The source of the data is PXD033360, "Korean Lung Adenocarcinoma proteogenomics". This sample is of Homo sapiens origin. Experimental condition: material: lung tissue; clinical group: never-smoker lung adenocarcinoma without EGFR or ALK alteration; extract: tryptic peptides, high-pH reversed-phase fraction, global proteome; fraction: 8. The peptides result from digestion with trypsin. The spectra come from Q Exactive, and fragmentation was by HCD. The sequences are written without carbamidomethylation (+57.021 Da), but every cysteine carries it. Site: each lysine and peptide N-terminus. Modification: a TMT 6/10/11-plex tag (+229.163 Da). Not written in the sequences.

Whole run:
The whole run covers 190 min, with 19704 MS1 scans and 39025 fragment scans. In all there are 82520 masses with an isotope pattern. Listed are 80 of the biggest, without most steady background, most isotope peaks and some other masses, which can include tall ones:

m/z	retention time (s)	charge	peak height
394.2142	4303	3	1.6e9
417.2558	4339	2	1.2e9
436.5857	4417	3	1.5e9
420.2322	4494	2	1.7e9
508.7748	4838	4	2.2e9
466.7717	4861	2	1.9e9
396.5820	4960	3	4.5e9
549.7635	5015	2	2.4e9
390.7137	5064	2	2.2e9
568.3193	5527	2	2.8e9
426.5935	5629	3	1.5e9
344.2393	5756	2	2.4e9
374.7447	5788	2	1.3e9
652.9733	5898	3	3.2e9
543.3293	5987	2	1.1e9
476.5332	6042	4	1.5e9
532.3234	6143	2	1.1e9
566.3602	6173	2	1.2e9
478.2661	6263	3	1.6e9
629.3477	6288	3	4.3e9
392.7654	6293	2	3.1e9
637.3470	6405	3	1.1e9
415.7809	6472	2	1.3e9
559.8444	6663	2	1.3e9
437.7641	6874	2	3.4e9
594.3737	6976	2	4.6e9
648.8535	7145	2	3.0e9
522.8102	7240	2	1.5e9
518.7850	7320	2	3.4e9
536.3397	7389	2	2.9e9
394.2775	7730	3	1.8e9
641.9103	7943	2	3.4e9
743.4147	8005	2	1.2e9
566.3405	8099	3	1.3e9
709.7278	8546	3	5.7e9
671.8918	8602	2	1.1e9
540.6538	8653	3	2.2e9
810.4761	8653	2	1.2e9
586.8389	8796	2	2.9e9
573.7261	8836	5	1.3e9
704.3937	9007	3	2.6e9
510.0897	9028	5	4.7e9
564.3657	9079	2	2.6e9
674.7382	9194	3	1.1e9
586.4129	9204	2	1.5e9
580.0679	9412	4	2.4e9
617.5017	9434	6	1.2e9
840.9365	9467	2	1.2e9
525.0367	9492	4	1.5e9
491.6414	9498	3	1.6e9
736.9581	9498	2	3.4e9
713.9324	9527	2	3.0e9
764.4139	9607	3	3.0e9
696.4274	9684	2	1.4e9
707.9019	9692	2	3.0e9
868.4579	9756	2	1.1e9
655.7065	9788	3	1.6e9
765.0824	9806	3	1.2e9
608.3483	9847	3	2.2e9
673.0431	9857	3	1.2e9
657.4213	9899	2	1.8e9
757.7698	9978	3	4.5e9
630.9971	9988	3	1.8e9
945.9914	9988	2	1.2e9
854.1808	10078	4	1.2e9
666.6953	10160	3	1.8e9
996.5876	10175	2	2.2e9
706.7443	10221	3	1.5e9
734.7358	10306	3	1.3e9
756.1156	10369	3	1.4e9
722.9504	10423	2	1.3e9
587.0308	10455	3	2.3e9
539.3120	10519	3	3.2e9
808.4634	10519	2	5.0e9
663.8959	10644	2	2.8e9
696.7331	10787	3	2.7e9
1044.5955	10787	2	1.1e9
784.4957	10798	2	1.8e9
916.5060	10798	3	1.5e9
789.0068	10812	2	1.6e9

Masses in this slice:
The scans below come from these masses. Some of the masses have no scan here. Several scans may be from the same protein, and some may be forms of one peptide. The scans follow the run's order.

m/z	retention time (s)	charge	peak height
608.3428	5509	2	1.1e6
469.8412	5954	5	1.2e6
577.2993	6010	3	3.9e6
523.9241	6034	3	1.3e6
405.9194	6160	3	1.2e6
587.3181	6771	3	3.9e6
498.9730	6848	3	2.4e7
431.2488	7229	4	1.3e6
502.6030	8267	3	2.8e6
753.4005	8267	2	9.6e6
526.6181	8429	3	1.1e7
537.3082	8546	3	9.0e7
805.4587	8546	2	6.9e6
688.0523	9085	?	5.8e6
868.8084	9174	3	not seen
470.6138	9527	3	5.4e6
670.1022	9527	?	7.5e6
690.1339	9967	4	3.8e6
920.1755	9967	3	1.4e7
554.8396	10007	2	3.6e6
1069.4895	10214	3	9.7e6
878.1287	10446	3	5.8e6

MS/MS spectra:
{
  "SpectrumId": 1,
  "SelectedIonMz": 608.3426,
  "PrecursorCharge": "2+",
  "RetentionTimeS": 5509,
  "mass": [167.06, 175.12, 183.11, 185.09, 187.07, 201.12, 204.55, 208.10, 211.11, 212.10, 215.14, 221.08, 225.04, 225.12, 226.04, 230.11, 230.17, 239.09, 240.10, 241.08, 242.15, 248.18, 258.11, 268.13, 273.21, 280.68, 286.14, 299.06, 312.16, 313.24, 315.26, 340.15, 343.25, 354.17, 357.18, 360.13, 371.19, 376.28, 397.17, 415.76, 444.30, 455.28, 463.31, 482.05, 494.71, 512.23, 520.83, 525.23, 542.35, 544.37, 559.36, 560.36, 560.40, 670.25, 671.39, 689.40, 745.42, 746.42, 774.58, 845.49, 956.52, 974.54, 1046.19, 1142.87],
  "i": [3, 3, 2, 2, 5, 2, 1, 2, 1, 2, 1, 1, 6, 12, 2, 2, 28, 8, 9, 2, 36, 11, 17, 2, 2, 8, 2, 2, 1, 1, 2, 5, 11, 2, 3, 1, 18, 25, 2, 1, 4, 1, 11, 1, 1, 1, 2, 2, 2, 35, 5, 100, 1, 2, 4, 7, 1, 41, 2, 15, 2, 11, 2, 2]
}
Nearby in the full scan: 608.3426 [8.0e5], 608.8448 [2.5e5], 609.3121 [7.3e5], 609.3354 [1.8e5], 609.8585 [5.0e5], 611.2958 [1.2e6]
Matched peaks: nothing assigned
Best match: no peptide assigned

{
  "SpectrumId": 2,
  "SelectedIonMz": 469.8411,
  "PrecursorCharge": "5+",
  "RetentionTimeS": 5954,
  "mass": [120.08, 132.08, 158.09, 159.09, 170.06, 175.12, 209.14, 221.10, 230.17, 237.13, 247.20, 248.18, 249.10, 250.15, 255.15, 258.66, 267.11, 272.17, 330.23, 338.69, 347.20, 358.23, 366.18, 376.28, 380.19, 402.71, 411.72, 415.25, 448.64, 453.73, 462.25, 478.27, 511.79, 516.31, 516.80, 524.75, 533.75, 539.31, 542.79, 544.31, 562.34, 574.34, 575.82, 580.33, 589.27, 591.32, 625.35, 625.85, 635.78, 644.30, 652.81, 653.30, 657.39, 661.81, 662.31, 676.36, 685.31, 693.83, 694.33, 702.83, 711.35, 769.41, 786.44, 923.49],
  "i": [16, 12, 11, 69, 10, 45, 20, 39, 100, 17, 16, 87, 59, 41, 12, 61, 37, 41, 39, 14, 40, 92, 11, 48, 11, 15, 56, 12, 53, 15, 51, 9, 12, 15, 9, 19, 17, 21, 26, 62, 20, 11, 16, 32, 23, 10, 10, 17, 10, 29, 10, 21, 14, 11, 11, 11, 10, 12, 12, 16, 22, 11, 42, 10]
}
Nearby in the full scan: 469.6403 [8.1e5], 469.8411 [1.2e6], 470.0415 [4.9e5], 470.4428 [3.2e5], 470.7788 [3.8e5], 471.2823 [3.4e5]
Matched peaks:
175.12,y1 +R
272.17,y2 +P
347.20,y5++ +HQR
411.72,y6++ +E
533.75,y8++ +ED
661.81,y10++ +QQ
711.35,y11++ +V
358.23,b1 +Q
544.31,b2 +W
657.39,b3 +L
786.44,b4 +E
923.49,b5 +H
462.25,b5++
511.79,b6++ +V
575.82,b7++ +Q
158.09,y1-NH3
255.15,y2-NH3
539.31,y4-NH3
676.36,y5-NH3
338.69,y5-NH3++
402.71,y6-H2O++
524.75,y8-H2O++
589.27,y9-NH3++
652.81,y10-H2O++
653.30,y10-NH3++
702.83,y11-NH3++
769.41,b4-NH3
453.73,b5-NH3++
330.23,a1
516.31,a2
209.14,HV-CO internal
237.13,HV internal
249.10,EH-H2O internal
267.11,EH internal
366.18,EHV internal
380.19,LEH internal
159.09,W immonium
230.17,tag ion
662.31,y10++ iso1
Best match: QWLEHVQQEDEHQRPR picked at isotope +1 (99%)

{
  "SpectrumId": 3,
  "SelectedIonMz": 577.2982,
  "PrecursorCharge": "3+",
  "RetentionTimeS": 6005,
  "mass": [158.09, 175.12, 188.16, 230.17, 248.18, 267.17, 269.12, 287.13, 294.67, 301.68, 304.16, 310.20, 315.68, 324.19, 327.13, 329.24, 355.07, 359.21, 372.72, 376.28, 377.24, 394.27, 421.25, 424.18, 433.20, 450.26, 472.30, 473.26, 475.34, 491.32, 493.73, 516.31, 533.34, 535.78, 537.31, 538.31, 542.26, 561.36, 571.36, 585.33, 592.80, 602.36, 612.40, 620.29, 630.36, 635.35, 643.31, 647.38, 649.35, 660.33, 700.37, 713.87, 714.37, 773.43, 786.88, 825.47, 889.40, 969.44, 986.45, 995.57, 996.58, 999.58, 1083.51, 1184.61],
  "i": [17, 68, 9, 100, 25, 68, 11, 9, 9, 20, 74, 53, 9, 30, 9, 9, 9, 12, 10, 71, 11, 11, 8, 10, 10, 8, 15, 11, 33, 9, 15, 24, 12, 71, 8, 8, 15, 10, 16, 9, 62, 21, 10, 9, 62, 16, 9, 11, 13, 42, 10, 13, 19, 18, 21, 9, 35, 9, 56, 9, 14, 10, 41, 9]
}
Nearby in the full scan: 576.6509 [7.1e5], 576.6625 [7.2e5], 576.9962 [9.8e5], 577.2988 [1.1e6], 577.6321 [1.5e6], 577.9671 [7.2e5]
Matched peaks:
175.12,y1 +R
304.16,y2 +E
433.20,y3 +E
660.33,y5 +NL
889.40,y8 +GGD
986.45,y9 +P
493.73,y9++
1083.51,y10 +P
542.26,y10++
377.24,b1 +F
533.34,b2 +R
267.17,b2++
647.38,b3 +N
324.19,b3++
372.72,b4++ +P
421.25,b5++ +P
535.78,b8++ +GGD
1184.61,b9 +N
592.80,b9++
649.35,b10++ +L
713.87,b11++ +E
158.09,y1-NH3
287.13,y2-NH3
643.31,y5-NH3
516.31,b2-NH3
630.36,b3-NH3
315.68,b3-NH3++
327.13,PGGD internal
424.18,PPGGD internal
230.17,tag ion
714.37,b11++ iso1
Best match: FRNPPGGDNLEER (99%)

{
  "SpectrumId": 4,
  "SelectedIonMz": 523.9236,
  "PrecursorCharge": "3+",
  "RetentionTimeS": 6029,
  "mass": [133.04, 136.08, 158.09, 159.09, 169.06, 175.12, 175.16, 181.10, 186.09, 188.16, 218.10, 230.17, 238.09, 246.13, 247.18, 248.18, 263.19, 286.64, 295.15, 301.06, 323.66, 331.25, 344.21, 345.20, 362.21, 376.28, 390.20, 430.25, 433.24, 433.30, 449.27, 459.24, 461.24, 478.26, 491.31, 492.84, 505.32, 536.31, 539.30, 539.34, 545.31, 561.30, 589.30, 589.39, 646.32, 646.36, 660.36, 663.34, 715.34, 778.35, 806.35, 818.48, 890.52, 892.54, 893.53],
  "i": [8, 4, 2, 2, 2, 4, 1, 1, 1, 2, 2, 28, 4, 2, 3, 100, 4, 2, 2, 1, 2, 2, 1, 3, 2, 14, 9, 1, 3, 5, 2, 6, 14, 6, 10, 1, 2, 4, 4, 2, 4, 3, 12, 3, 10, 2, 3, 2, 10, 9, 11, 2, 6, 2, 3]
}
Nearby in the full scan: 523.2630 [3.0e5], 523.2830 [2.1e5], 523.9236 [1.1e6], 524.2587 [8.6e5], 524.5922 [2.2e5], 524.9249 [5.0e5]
Matched peaks: nothing assigned
Best match: unknown

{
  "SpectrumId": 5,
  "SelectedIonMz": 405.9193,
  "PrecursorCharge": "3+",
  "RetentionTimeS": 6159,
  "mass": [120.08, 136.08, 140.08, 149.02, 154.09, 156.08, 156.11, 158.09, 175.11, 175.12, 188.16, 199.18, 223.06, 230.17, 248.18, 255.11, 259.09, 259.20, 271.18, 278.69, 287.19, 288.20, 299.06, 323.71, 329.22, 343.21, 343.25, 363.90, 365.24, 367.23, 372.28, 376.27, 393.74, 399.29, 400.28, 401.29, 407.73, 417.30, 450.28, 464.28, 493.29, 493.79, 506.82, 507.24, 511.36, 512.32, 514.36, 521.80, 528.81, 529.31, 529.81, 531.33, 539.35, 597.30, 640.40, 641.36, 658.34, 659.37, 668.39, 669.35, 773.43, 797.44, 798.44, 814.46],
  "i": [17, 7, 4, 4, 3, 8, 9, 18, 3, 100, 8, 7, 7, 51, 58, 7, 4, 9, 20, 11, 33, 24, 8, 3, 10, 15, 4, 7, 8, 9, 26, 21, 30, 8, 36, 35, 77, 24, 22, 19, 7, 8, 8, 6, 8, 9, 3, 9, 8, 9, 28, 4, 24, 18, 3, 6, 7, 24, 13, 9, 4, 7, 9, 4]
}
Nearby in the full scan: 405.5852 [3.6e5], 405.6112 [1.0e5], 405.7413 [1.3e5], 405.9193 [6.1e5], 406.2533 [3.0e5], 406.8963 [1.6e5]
Matched peaks:
175.12,y1 +R
288.20,y2 +I
401.29,y3 +I
659.37,y5 +EE
287.19,b1 +G
400.28,b2 +L
278.69,b3++ +R
343.21,b4++ +E
814.46,b5 +E
407.73,b5++
464.28,b6++ +I
158.09,y1-NH3
271.18,y2-NH3
512.32,y4-H2O
641.36,y5-H2O
798.44,y6-NH3
539.35,b3-NH3
668.39,b4-NH3
797.44,b5-NH3
259.20,a1
372.28,a2
259.09,EE internal
230.17,tag ion
Best match: GLREEIIR picked at isotope +1 (50%) / GLREEILR picked at isotope +1 (50%)
I/L variants: identical fragment masses.

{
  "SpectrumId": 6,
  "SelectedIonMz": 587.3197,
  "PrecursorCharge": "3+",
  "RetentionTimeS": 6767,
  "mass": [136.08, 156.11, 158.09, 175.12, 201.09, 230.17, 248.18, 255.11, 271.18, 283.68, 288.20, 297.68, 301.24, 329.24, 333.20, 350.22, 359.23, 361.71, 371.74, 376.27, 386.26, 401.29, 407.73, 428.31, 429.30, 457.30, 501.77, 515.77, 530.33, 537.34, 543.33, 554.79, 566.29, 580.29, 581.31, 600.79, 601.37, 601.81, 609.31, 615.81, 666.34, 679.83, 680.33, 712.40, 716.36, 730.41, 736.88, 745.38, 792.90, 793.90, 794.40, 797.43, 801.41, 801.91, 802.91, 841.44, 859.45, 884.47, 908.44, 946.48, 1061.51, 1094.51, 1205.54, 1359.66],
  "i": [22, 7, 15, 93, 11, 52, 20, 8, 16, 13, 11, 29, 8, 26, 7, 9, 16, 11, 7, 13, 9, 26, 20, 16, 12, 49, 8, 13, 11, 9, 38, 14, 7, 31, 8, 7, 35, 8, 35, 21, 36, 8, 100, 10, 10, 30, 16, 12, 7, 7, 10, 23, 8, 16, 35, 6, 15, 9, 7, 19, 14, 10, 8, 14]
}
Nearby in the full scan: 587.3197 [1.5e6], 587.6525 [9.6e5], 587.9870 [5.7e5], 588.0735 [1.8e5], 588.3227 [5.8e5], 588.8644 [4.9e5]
Matched peaks:
175.12,y1 +R
288.20,y2 +I
401.29,y3 +I
530.33,y4 +E
601.37,y5 +A
730.41,y6 +E
859.45,y7 +E
946.48,y8 +S
1061.51,y9 +D
609.31,y10++ +R
716.36,y12++ +VD
329.24,b1 +V
428.31,b2 +V
543.33,b3 +D
350.22,b4++ +R
407.73,b5++ +D
515.77,b7++ +SE
580.29,b8++ +E
615.81,b9++ +A
1359.66,b10 +E
680.33,b10++
736.88,b11++ +I
158.09,y1-NH3
271.18,y2-NH3
712.40,y6-H2O
841.44,y7-H2O
600.79,y10-NH3++
797.43,b5-NH3
884.47,b6-NH3
301.24,a1
581.31,precursor-H2O+++
201.09,EA internal
230.17,tag ion
Best match: VVDRDSEEAEIIR (99%)

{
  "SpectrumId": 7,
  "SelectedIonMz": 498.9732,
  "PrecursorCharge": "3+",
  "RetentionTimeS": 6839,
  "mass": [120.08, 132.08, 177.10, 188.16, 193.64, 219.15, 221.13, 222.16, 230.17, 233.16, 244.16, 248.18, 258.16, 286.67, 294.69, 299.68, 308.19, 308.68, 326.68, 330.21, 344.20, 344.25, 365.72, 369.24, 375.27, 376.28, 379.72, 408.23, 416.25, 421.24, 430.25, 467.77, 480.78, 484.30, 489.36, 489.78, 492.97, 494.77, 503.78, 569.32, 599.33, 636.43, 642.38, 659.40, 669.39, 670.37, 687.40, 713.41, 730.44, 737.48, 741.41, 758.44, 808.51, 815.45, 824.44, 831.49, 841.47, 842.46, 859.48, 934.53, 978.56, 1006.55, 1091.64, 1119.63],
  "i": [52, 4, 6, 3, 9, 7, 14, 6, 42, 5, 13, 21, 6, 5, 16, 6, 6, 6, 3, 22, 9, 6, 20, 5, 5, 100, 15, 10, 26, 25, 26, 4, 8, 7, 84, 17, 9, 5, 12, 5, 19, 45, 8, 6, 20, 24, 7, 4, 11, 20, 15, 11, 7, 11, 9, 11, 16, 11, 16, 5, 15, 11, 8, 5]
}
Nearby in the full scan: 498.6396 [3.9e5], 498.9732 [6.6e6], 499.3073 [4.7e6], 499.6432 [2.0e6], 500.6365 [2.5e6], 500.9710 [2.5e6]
Matched peaks:
376.28,y1 +K
489.36,y2 +L
636.43,y3 +F
737.48,y4 +T
369.24,y4++
808.51,y5 +A
193.64,b1++ +R
258.16,b2++ +E
308.68,b3++ +T
687.40,b4 +A
344.20,b4++
758.44,b5 +A
379.72,b5++
859.48,b6 +T
430.25,b6++
1006.55,b7 +F
503.78,b7++
1119.63,b8 +L
599.33,b3-NH3
299.68,b3-H2O++
669.39,b4-H2O
670.37,b4-NH3
741.41,b5-NH3
841.47,b6-H2O
842.46,b6-NH3
421.24,b6-H2O++
494.77,b7-H2O++
659.40,a4
730.44,a5
831.49,a6
978.56,a7
1091.64,a8
492.97,precursor-H2O+++
120.08,F immonium
230.17,tag ion
Best match: RETAATFLK (99%)

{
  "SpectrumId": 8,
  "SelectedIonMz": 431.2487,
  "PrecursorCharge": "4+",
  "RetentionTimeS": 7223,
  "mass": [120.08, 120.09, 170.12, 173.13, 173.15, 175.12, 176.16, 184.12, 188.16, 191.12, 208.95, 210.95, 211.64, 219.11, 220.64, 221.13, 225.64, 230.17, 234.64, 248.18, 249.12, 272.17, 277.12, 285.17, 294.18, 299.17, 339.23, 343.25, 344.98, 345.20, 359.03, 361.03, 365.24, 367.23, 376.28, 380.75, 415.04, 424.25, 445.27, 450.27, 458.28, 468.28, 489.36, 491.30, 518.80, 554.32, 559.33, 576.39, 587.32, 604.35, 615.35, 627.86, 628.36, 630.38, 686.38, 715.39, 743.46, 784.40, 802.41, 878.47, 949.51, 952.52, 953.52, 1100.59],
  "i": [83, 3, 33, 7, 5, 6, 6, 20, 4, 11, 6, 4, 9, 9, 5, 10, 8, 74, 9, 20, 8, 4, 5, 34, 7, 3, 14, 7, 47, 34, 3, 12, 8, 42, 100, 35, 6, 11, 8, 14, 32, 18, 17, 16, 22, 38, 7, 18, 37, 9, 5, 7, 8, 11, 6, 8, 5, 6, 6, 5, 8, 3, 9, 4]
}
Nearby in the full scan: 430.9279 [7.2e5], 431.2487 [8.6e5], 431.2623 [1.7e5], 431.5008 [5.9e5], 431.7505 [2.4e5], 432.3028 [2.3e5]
Matched peaks:
376.28,y1 +K
491.30,y2 +D
380.75,y4++ +LR
445.27,y5++ +E
518.80,y6++ +F
554.32,y7++ +A
627.86,y8++ +F
367.23,b1 +H
184.12,b1++
468.28,b2 +T
234.64,b2++
615.35,b3 +F
686.38,b4 +A
630.38,y3-NH3
743.46,y4-NH3
450.27,b2-H2O
225.64,b2-H2O++
299.17,b3-H2O++
339.23,a1
191.12,FA-CO internal
219.11,FA internal
221.13,TF-CO internal
249.12,TF internal
277.12,FE internal
120.08,F immonium
230.17,tag ion
628.36,y8++ iso1
Best match: HTFAFELRDK (99%)

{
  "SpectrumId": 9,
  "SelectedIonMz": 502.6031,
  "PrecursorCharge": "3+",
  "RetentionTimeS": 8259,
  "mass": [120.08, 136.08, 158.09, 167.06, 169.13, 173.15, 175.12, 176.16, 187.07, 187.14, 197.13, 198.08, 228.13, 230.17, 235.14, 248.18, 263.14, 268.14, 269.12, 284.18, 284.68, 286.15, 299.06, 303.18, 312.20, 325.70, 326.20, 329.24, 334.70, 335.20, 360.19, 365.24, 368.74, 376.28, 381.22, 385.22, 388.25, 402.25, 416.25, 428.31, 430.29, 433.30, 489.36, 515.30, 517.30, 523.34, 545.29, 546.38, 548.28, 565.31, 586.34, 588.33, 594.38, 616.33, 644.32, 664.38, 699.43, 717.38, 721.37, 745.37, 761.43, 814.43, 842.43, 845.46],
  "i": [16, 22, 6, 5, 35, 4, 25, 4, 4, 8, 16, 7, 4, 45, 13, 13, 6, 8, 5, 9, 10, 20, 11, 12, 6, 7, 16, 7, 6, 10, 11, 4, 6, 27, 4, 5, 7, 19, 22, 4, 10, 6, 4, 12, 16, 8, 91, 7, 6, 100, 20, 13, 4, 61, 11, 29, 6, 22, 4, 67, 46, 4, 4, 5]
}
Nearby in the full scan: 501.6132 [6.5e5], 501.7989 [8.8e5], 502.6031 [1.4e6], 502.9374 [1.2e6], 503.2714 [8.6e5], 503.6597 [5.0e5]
Matched peaks:
175.12,y1 +R
303.18,y2 +Q
402.25,y3 +V
565.31,y4 +Y
664.38,y5 +V
761.43,y6 +P
381.22,y6++
416.25,b1 +W
545.29,b2 +E
616.33,b3 +A
745.37,b4 +E
842.43,b5 +P
158.09,y1-NH3
286.15,y2-NH3
385.22,y3-NH3
548.28,y4-NH3
388.25,a1
517.30,a2
588.33,a3
717.38,a4
814.43,a5
169.13,PV-CO internal
197.13,PV internal
228.13,VQ internal
235.14,VY-CO internal
263.14,VY internal
360.19,PVY internal
136.08,Y immonium
230.17,tag ion
Best match: WEAEPVYVQR (99%)

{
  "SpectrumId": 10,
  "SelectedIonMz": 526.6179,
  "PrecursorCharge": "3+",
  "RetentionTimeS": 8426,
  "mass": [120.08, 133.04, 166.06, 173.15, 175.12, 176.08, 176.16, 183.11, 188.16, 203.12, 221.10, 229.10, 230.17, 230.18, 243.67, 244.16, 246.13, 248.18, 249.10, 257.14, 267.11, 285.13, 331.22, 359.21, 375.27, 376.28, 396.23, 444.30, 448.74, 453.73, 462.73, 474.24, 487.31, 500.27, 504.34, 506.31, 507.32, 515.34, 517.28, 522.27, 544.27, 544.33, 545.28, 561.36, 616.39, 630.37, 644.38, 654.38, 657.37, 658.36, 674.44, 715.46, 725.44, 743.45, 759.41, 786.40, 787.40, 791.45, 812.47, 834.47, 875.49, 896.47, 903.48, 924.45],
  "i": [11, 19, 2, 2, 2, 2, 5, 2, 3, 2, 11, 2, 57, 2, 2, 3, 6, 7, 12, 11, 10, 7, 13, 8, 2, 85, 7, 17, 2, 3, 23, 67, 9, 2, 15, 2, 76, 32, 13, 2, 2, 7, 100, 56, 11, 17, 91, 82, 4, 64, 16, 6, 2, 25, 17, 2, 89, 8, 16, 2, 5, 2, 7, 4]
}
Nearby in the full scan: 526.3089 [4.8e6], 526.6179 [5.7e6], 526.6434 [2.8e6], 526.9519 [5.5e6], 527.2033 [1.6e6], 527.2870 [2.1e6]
Matched peaks:
376.28,y1 +K
507.32,y2 +M
654.38,y3 +F
791.45,y4 +H
396.23,y4++
359.21,b1 +E
474.24,b2 +D
545.28,b3 +A
658.36,b4 +I
787.40,b5 +E
924.45,b6 +H
462.73,b6++
453.73,b6-H2O++
331.22,a1
630.37,a4
759.41,a5
896.47,a6
249.10,EH-H2O internal
257.14,HF-CO internal
267.11,EH internal
285.13,HF internal
120.08,F immonium
230.17,tag ion
Best match: EDAIEHFMK (99%)
Likely interfering peptide: TLAEVCLGQK (3+, m/z 526.31): b2 444.30, y2 504.34, b3 515.34, y3 561.36, b4 644.38, y4 674.44, b5 743.45, y5 834.47, b6 903.48

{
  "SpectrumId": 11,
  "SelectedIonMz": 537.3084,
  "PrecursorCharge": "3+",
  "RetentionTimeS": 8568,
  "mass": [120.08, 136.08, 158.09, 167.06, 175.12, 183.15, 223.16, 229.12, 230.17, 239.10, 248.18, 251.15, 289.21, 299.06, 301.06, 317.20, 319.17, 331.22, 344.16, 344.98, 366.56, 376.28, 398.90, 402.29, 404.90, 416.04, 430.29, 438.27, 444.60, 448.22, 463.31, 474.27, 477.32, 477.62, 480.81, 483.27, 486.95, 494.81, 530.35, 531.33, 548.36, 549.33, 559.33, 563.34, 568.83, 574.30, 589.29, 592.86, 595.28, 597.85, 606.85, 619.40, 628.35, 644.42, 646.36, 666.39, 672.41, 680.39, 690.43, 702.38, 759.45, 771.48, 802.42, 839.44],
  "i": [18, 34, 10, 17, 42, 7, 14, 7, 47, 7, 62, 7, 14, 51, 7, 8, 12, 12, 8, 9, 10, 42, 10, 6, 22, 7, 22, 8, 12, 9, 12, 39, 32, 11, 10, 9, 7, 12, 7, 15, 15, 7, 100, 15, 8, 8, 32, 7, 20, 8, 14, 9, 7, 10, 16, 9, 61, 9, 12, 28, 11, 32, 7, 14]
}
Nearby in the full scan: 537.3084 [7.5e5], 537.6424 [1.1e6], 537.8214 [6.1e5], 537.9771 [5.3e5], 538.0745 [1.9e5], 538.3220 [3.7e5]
Matched peaks:
175.12,y1 +R
474.27,y4 +IAD
589.29,y5 +D
702.38,y6 +I
839.44,y7 +H
331.22,b1 +T
430.29,b2 +V
559.33,b3 +E
672.41,b4 +I
771.48,b5 +V
568.83,b8++ +HID
158.09,y1-NH3
344.16,y3-NH3
402.29,a2
531.33,a3
644.42,a4
230.17,tag ion
Best match: TVEIVHIDIADR (99%)

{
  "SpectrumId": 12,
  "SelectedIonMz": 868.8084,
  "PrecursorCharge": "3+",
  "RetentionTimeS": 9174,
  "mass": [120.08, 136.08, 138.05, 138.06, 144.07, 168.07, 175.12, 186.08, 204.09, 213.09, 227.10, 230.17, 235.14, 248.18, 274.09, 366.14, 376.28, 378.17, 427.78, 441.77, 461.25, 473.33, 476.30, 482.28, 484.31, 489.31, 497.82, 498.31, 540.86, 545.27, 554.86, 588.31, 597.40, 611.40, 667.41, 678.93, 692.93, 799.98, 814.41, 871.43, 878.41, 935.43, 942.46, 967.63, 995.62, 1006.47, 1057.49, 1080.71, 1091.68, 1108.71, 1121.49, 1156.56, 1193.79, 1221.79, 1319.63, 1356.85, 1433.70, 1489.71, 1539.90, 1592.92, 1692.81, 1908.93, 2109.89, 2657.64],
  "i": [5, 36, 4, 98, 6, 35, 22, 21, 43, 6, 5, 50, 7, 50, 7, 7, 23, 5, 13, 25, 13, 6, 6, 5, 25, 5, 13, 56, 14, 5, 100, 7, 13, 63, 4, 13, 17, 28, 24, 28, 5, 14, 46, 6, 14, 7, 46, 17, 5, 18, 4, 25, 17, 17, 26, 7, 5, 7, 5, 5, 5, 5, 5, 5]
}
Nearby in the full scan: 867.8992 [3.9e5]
Matched peaks:
175.12,y1 +R
878.41,y7
935.43,y8 +G
1006.47,y9 +A
1121.49,y10 +D
441.77,b6++
995.62,b7 +L
498.31,b7++
1108.71,b8 +L
554.86,b8++
1221.79,b9 +L
611.40,b9++
692.93,b10++ +Y
799.98,b12++ +VD
588.31,y5-CH4SO
814.41,y7-CH4SO
871.43,y8-CH4SO
942.46,y9-CH4SO
1057.49,y10-CH4SO
1156.56,y11-CH4SO
1319.63,y12-CH4SO
667.41,b4-NH3
489.31,b7-H2O++
1091.68,b8-NH3
1080.71,a8
1193.79,a9
378.17,YVD internal
136.08,Y immonium
230.17,tag ion
Best match: RIGQPTLLLYVDAGPETM(ox)TQR (99%)

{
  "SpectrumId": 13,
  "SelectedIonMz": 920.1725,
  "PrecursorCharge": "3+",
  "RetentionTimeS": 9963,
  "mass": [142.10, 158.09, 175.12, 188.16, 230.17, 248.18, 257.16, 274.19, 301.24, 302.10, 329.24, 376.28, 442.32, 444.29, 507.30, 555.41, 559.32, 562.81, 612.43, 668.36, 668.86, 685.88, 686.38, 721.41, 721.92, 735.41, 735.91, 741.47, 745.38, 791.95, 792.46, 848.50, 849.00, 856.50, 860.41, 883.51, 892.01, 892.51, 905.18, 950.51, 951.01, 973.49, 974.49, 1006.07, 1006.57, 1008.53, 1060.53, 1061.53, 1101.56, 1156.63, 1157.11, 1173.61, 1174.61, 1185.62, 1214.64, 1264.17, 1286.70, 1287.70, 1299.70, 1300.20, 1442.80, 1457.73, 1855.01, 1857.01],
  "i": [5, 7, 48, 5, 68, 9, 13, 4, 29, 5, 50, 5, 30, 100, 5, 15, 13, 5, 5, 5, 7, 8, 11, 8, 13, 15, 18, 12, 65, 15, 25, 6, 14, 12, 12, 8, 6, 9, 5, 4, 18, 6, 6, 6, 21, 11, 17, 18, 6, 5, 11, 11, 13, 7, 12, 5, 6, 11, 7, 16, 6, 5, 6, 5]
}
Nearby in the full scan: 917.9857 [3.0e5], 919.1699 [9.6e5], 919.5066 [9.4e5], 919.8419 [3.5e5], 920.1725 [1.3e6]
Matched peaks:
175.12,y1 +R
274.19,y2 +V
444.29,y4 +GI
559.32,y5 +D
745.38,y7 +GE
860.41,y8 +D
973.49,y9 +I
1060.53,y10 +S
1173.61,y11 +L
1286.70,y12 +L
1442.80,y14 +GV
950.51,y18++
329.24,b1 +V
442.32,b2 +I
555.41,b3 +L
612.43,b4 +G
741.47,b5 +E
856.50,b6 +D
685.88,b11++
735.41,b12++ +V
791.95,b13++ +L
848.50,b14++ +L
892.01,b15++ +S
1006.07,b17++ +ID
158.09,y1-NH3
257.16,y2-NH3
562.81,b8-NH3++
883.51,b15-NH3++
301.24,a1
302.10,GED internal
230.17,tag ion
686.38,b11++ iso1
735.91,b12++ iso1
792.46,b13++ iso1
849.00,b14++ iso1
892.51,b15++ iso1
951.01,y18++ iso1
974.49,y9 iso1
1006.57,b17++ iso1
1061.53,y10 iso1
1174.61,y11 iso1
1287.70,y12 iso1
Best match: VILGEDREATGVLLSIDGEDGIVR picked at isotope +3 (99%)

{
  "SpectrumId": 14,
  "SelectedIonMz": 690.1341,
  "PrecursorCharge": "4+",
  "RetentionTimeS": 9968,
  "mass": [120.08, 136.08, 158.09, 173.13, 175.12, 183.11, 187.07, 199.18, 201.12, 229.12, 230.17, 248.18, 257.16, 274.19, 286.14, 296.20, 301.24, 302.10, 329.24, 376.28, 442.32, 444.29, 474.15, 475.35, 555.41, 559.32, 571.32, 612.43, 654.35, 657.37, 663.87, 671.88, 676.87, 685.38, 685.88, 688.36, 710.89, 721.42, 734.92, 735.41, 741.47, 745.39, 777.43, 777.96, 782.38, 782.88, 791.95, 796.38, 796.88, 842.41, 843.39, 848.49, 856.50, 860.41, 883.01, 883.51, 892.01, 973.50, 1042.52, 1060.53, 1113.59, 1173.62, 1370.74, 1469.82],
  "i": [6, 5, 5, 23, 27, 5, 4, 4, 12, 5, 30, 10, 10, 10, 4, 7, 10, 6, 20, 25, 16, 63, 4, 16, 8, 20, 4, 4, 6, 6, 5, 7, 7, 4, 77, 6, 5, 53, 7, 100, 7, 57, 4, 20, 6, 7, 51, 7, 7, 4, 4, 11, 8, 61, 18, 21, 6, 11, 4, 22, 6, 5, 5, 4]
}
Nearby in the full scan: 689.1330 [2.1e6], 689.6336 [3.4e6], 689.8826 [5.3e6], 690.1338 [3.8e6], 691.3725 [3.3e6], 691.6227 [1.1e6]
Matched peaks:
175.12,y1 +R
274.19,y2 +V
444.29,y4 +GI
559.32,y5 +D
688.36,y6 +E
745.39,y7 +G
860.41,y8 +D
973.50,y9 +I
1060.53,y10 +S
1173.62,y11 +L
329.24,b1 +V
442.32,b2 +I
555.41,b3 +L
612.43,b4 +G
741.47,b5 +E
856.50,b6 +D
571.32,b8++ +RE
657.37,b10++ +AT
1370.74,b11 +G
685.88,b11++
1469.82,b12 +V
735.41,b12++
791.95,b13++ +L
848.49,b14++ +L
892.01,b15++ +S
158.09,y1-NH3
257.16,y2-NH3
842.41,y8-H2O
843.39,y8-NH3
1042.52,y10-H2O
676.87,b11-H2O++
883.01,b15-H2O++
301.24,a1
173.13,LS-CO internal
183.11,LS-H2O internal
187.07,GE internal
201.12,LS internal
229.12,ID internal
286.14,IDG internal
302.10,GED internal
230.17,tag ion
883.51,b15-H2O++ iso1
Best match: VILGEDREATGVLLSIDGEDGIVR picked at isotope +2 (99%)

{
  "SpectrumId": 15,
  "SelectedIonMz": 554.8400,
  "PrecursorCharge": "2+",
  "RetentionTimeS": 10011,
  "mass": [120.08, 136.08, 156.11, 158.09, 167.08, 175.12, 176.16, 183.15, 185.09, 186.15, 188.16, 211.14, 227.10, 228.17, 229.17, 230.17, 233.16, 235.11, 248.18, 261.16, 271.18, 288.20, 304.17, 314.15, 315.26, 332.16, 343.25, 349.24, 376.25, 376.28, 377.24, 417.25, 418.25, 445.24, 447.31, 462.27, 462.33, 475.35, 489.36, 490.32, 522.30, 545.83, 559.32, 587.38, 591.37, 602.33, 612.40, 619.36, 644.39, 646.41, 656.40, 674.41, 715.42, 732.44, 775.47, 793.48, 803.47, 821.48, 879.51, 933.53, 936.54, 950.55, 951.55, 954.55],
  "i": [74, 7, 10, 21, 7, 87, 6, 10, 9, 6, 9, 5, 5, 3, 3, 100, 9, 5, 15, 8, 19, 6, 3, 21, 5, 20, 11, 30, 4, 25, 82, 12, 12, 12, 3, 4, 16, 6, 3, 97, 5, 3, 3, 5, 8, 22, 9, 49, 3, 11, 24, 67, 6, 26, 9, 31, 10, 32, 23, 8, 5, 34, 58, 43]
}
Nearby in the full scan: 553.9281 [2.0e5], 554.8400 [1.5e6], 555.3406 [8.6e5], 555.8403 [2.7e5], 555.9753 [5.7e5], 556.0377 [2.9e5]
Matched peaks:
175.12,y1 +R
288.20,y2 +L
522.30,y4 +SF
619.36,y5 +P
732.44,y6 +L
377.24,b1 +F
490.32,b2 +L
587.38,b3 +P
674.41,b4 +S
821.48,b5 +F
158.09,y1-NH3
271.18,y2-NH3
418.25,y3-NH3
602.33,y5-NH3
715.42,y6-NH3
656.40,b4-H2O
803.47,b5-H2O
349.24,a1
462.33,a2
646.41,a4
793.48,a5
545.83,precursor-H2O++
167.08,PS-H2O internal
183.15,LP-CO internal
185.09,PS internal
211.14,LP internal
233.16,FL-CO internal
235.11,SF internal
261.16,FL internal
314.15,PSF-H2O internal
332.16,PSF internal
445.24,LPSF internal
120.08,F immonium
230.17,tag ion
Best match: FLPSFLR (99%)

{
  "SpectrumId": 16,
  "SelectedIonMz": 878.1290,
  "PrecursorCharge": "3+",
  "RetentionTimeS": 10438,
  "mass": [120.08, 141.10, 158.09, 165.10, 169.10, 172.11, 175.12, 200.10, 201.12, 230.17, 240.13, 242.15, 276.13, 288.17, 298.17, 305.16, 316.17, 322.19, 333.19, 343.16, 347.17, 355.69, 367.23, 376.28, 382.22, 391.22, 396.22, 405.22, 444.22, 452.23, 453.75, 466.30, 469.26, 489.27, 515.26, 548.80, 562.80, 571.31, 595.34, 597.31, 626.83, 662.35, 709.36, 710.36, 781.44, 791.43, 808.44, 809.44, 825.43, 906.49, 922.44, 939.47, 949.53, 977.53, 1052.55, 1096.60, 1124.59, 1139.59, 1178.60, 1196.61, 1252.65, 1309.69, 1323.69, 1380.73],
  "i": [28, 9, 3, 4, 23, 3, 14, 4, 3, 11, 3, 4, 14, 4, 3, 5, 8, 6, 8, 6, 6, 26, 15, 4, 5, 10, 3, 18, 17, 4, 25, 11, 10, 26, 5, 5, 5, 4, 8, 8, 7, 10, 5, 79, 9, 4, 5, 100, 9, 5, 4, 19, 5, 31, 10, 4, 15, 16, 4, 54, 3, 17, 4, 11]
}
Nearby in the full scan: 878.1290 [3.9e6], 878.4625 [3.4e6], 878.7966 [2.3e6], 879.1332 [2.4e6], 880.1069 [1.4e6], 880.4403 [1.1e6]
Matched peaks:
175.12,y1 +R
322.19,y2 +F
469.26,y3 +F
597.31,y4 +Q
825.43,y6 +DL
939.47,y7 +N
1052.55,y8 +L
1139.59,y9 +S
1196.61,y10 +G
1309.69,y11 +L
1380.73,y12 +A
367.23,b1 +H
466.30,b2 +V
595.34,b3 +E
298.17,b3++
710.36,b4 +D
355.69,b4++
809.44,b5 +V
405.22,b5++
906.49,b6 +P
453.75,b6++
977.53,b7 +A
489.27,b7++
1124.59,b8 +F
562.80,b8++
1252.65,b9 +Q
626.83,b9++
1323.69,b10 +A
662.35,b10++
158.09,y1-NH3
305.16,y2-NH3
452.23,y3-NH3
922.44,y7-NH3
1178.60,y10-H2O
791.43,b5-H2O
396.22,b5-H2O++
781.44,a5
949.53,a7
1096.60,a8
141.10,PA-CO internal
169.10,PA internal
172.11,QA-CO internal
200.10,QA internal
201.12,SL internal
242.15,LQ internal
276.13,FQ internal
316.17,PAF internal
343.16,LND internal
347.17,AFQ internal
444.22,PAFQ internal
515.26,PAFQA internal
120.08,F immonium
230.17,tag ion
Best match: HVEDVPAFQALGSLNDLQFFR (99%)

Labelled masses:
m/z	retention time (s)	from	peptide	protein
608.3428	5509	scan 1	unassigned	-
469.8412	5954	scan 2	QWLEHVQQEDEHQRPR picked at isotope +1	ITSN1
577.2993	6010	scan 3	FRNPPGGDNLEER	TMEM30A
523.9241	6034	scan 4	unassigned	-
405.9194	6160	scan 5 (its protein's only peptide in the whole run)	GLREEIIR picked at isotope +1 (I or L uncertain)	SYNJ2 (or a close relative) (rests on one peptide)
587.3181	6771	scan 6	VVDRDSEEAEIIR	PARP1
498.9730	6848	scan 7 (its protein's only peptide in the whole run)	RETAATFLK	NPLOC4 (rests on one peptide)
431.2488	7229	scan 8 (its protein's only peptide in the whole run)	HTFAFELRDK	CPA3 (rests on one peptide)
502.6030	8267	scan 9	WEAEPVYVQR	AZGP1
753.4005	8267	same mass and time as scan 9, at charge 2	WEAEPVYVQR	AZGP1
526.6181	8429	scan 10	EDAIEHFMK	PARP1
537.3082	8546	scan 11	TVEIVHIDIADR	PITPNB
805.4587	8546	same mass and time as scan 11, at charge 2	TVEIVHIDIADR	PITPNB
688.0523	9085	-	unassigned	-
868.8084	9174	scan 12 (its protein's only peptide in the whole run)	RIGQPTLLLYVDAGPETM(ox)TQR	AK1 (rests on one peptide)
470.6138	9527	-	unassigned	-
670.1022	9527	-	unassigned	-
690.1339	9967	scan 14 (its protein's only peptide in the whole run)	VILGEDREATGVLLSIDGEDGIVR picked at isotope +2	SUPT5H (rests on one peptide)
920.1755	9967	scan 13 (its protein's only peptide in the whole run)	VILGEDREATGVLLSIDGEDGIVR picked at isotope +3	SUPT5H (rests on one peptide)
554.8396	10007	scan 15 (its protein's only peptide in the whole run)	FLPSFLR	HERC1 (or a close relative) (rests on one peptide)
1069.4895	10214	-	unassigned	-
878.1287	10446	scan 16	HVEDVPAFQALGSLNDLQFFR	AZGP1

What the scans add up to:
- Scans 6 and 10: 2 peptides of Poly [ADP-ribose] polymerase 1 (PARP1, P09874). These scans cover residues 608-616 and 803-815 of its 1014 residues.
- Scans 9 and 16: 2 peptides of Zinc-alpha-2-glycoprotein (AZGP1, P25311). These scans cover residues 40-60 and 168-177 of its 298 residues.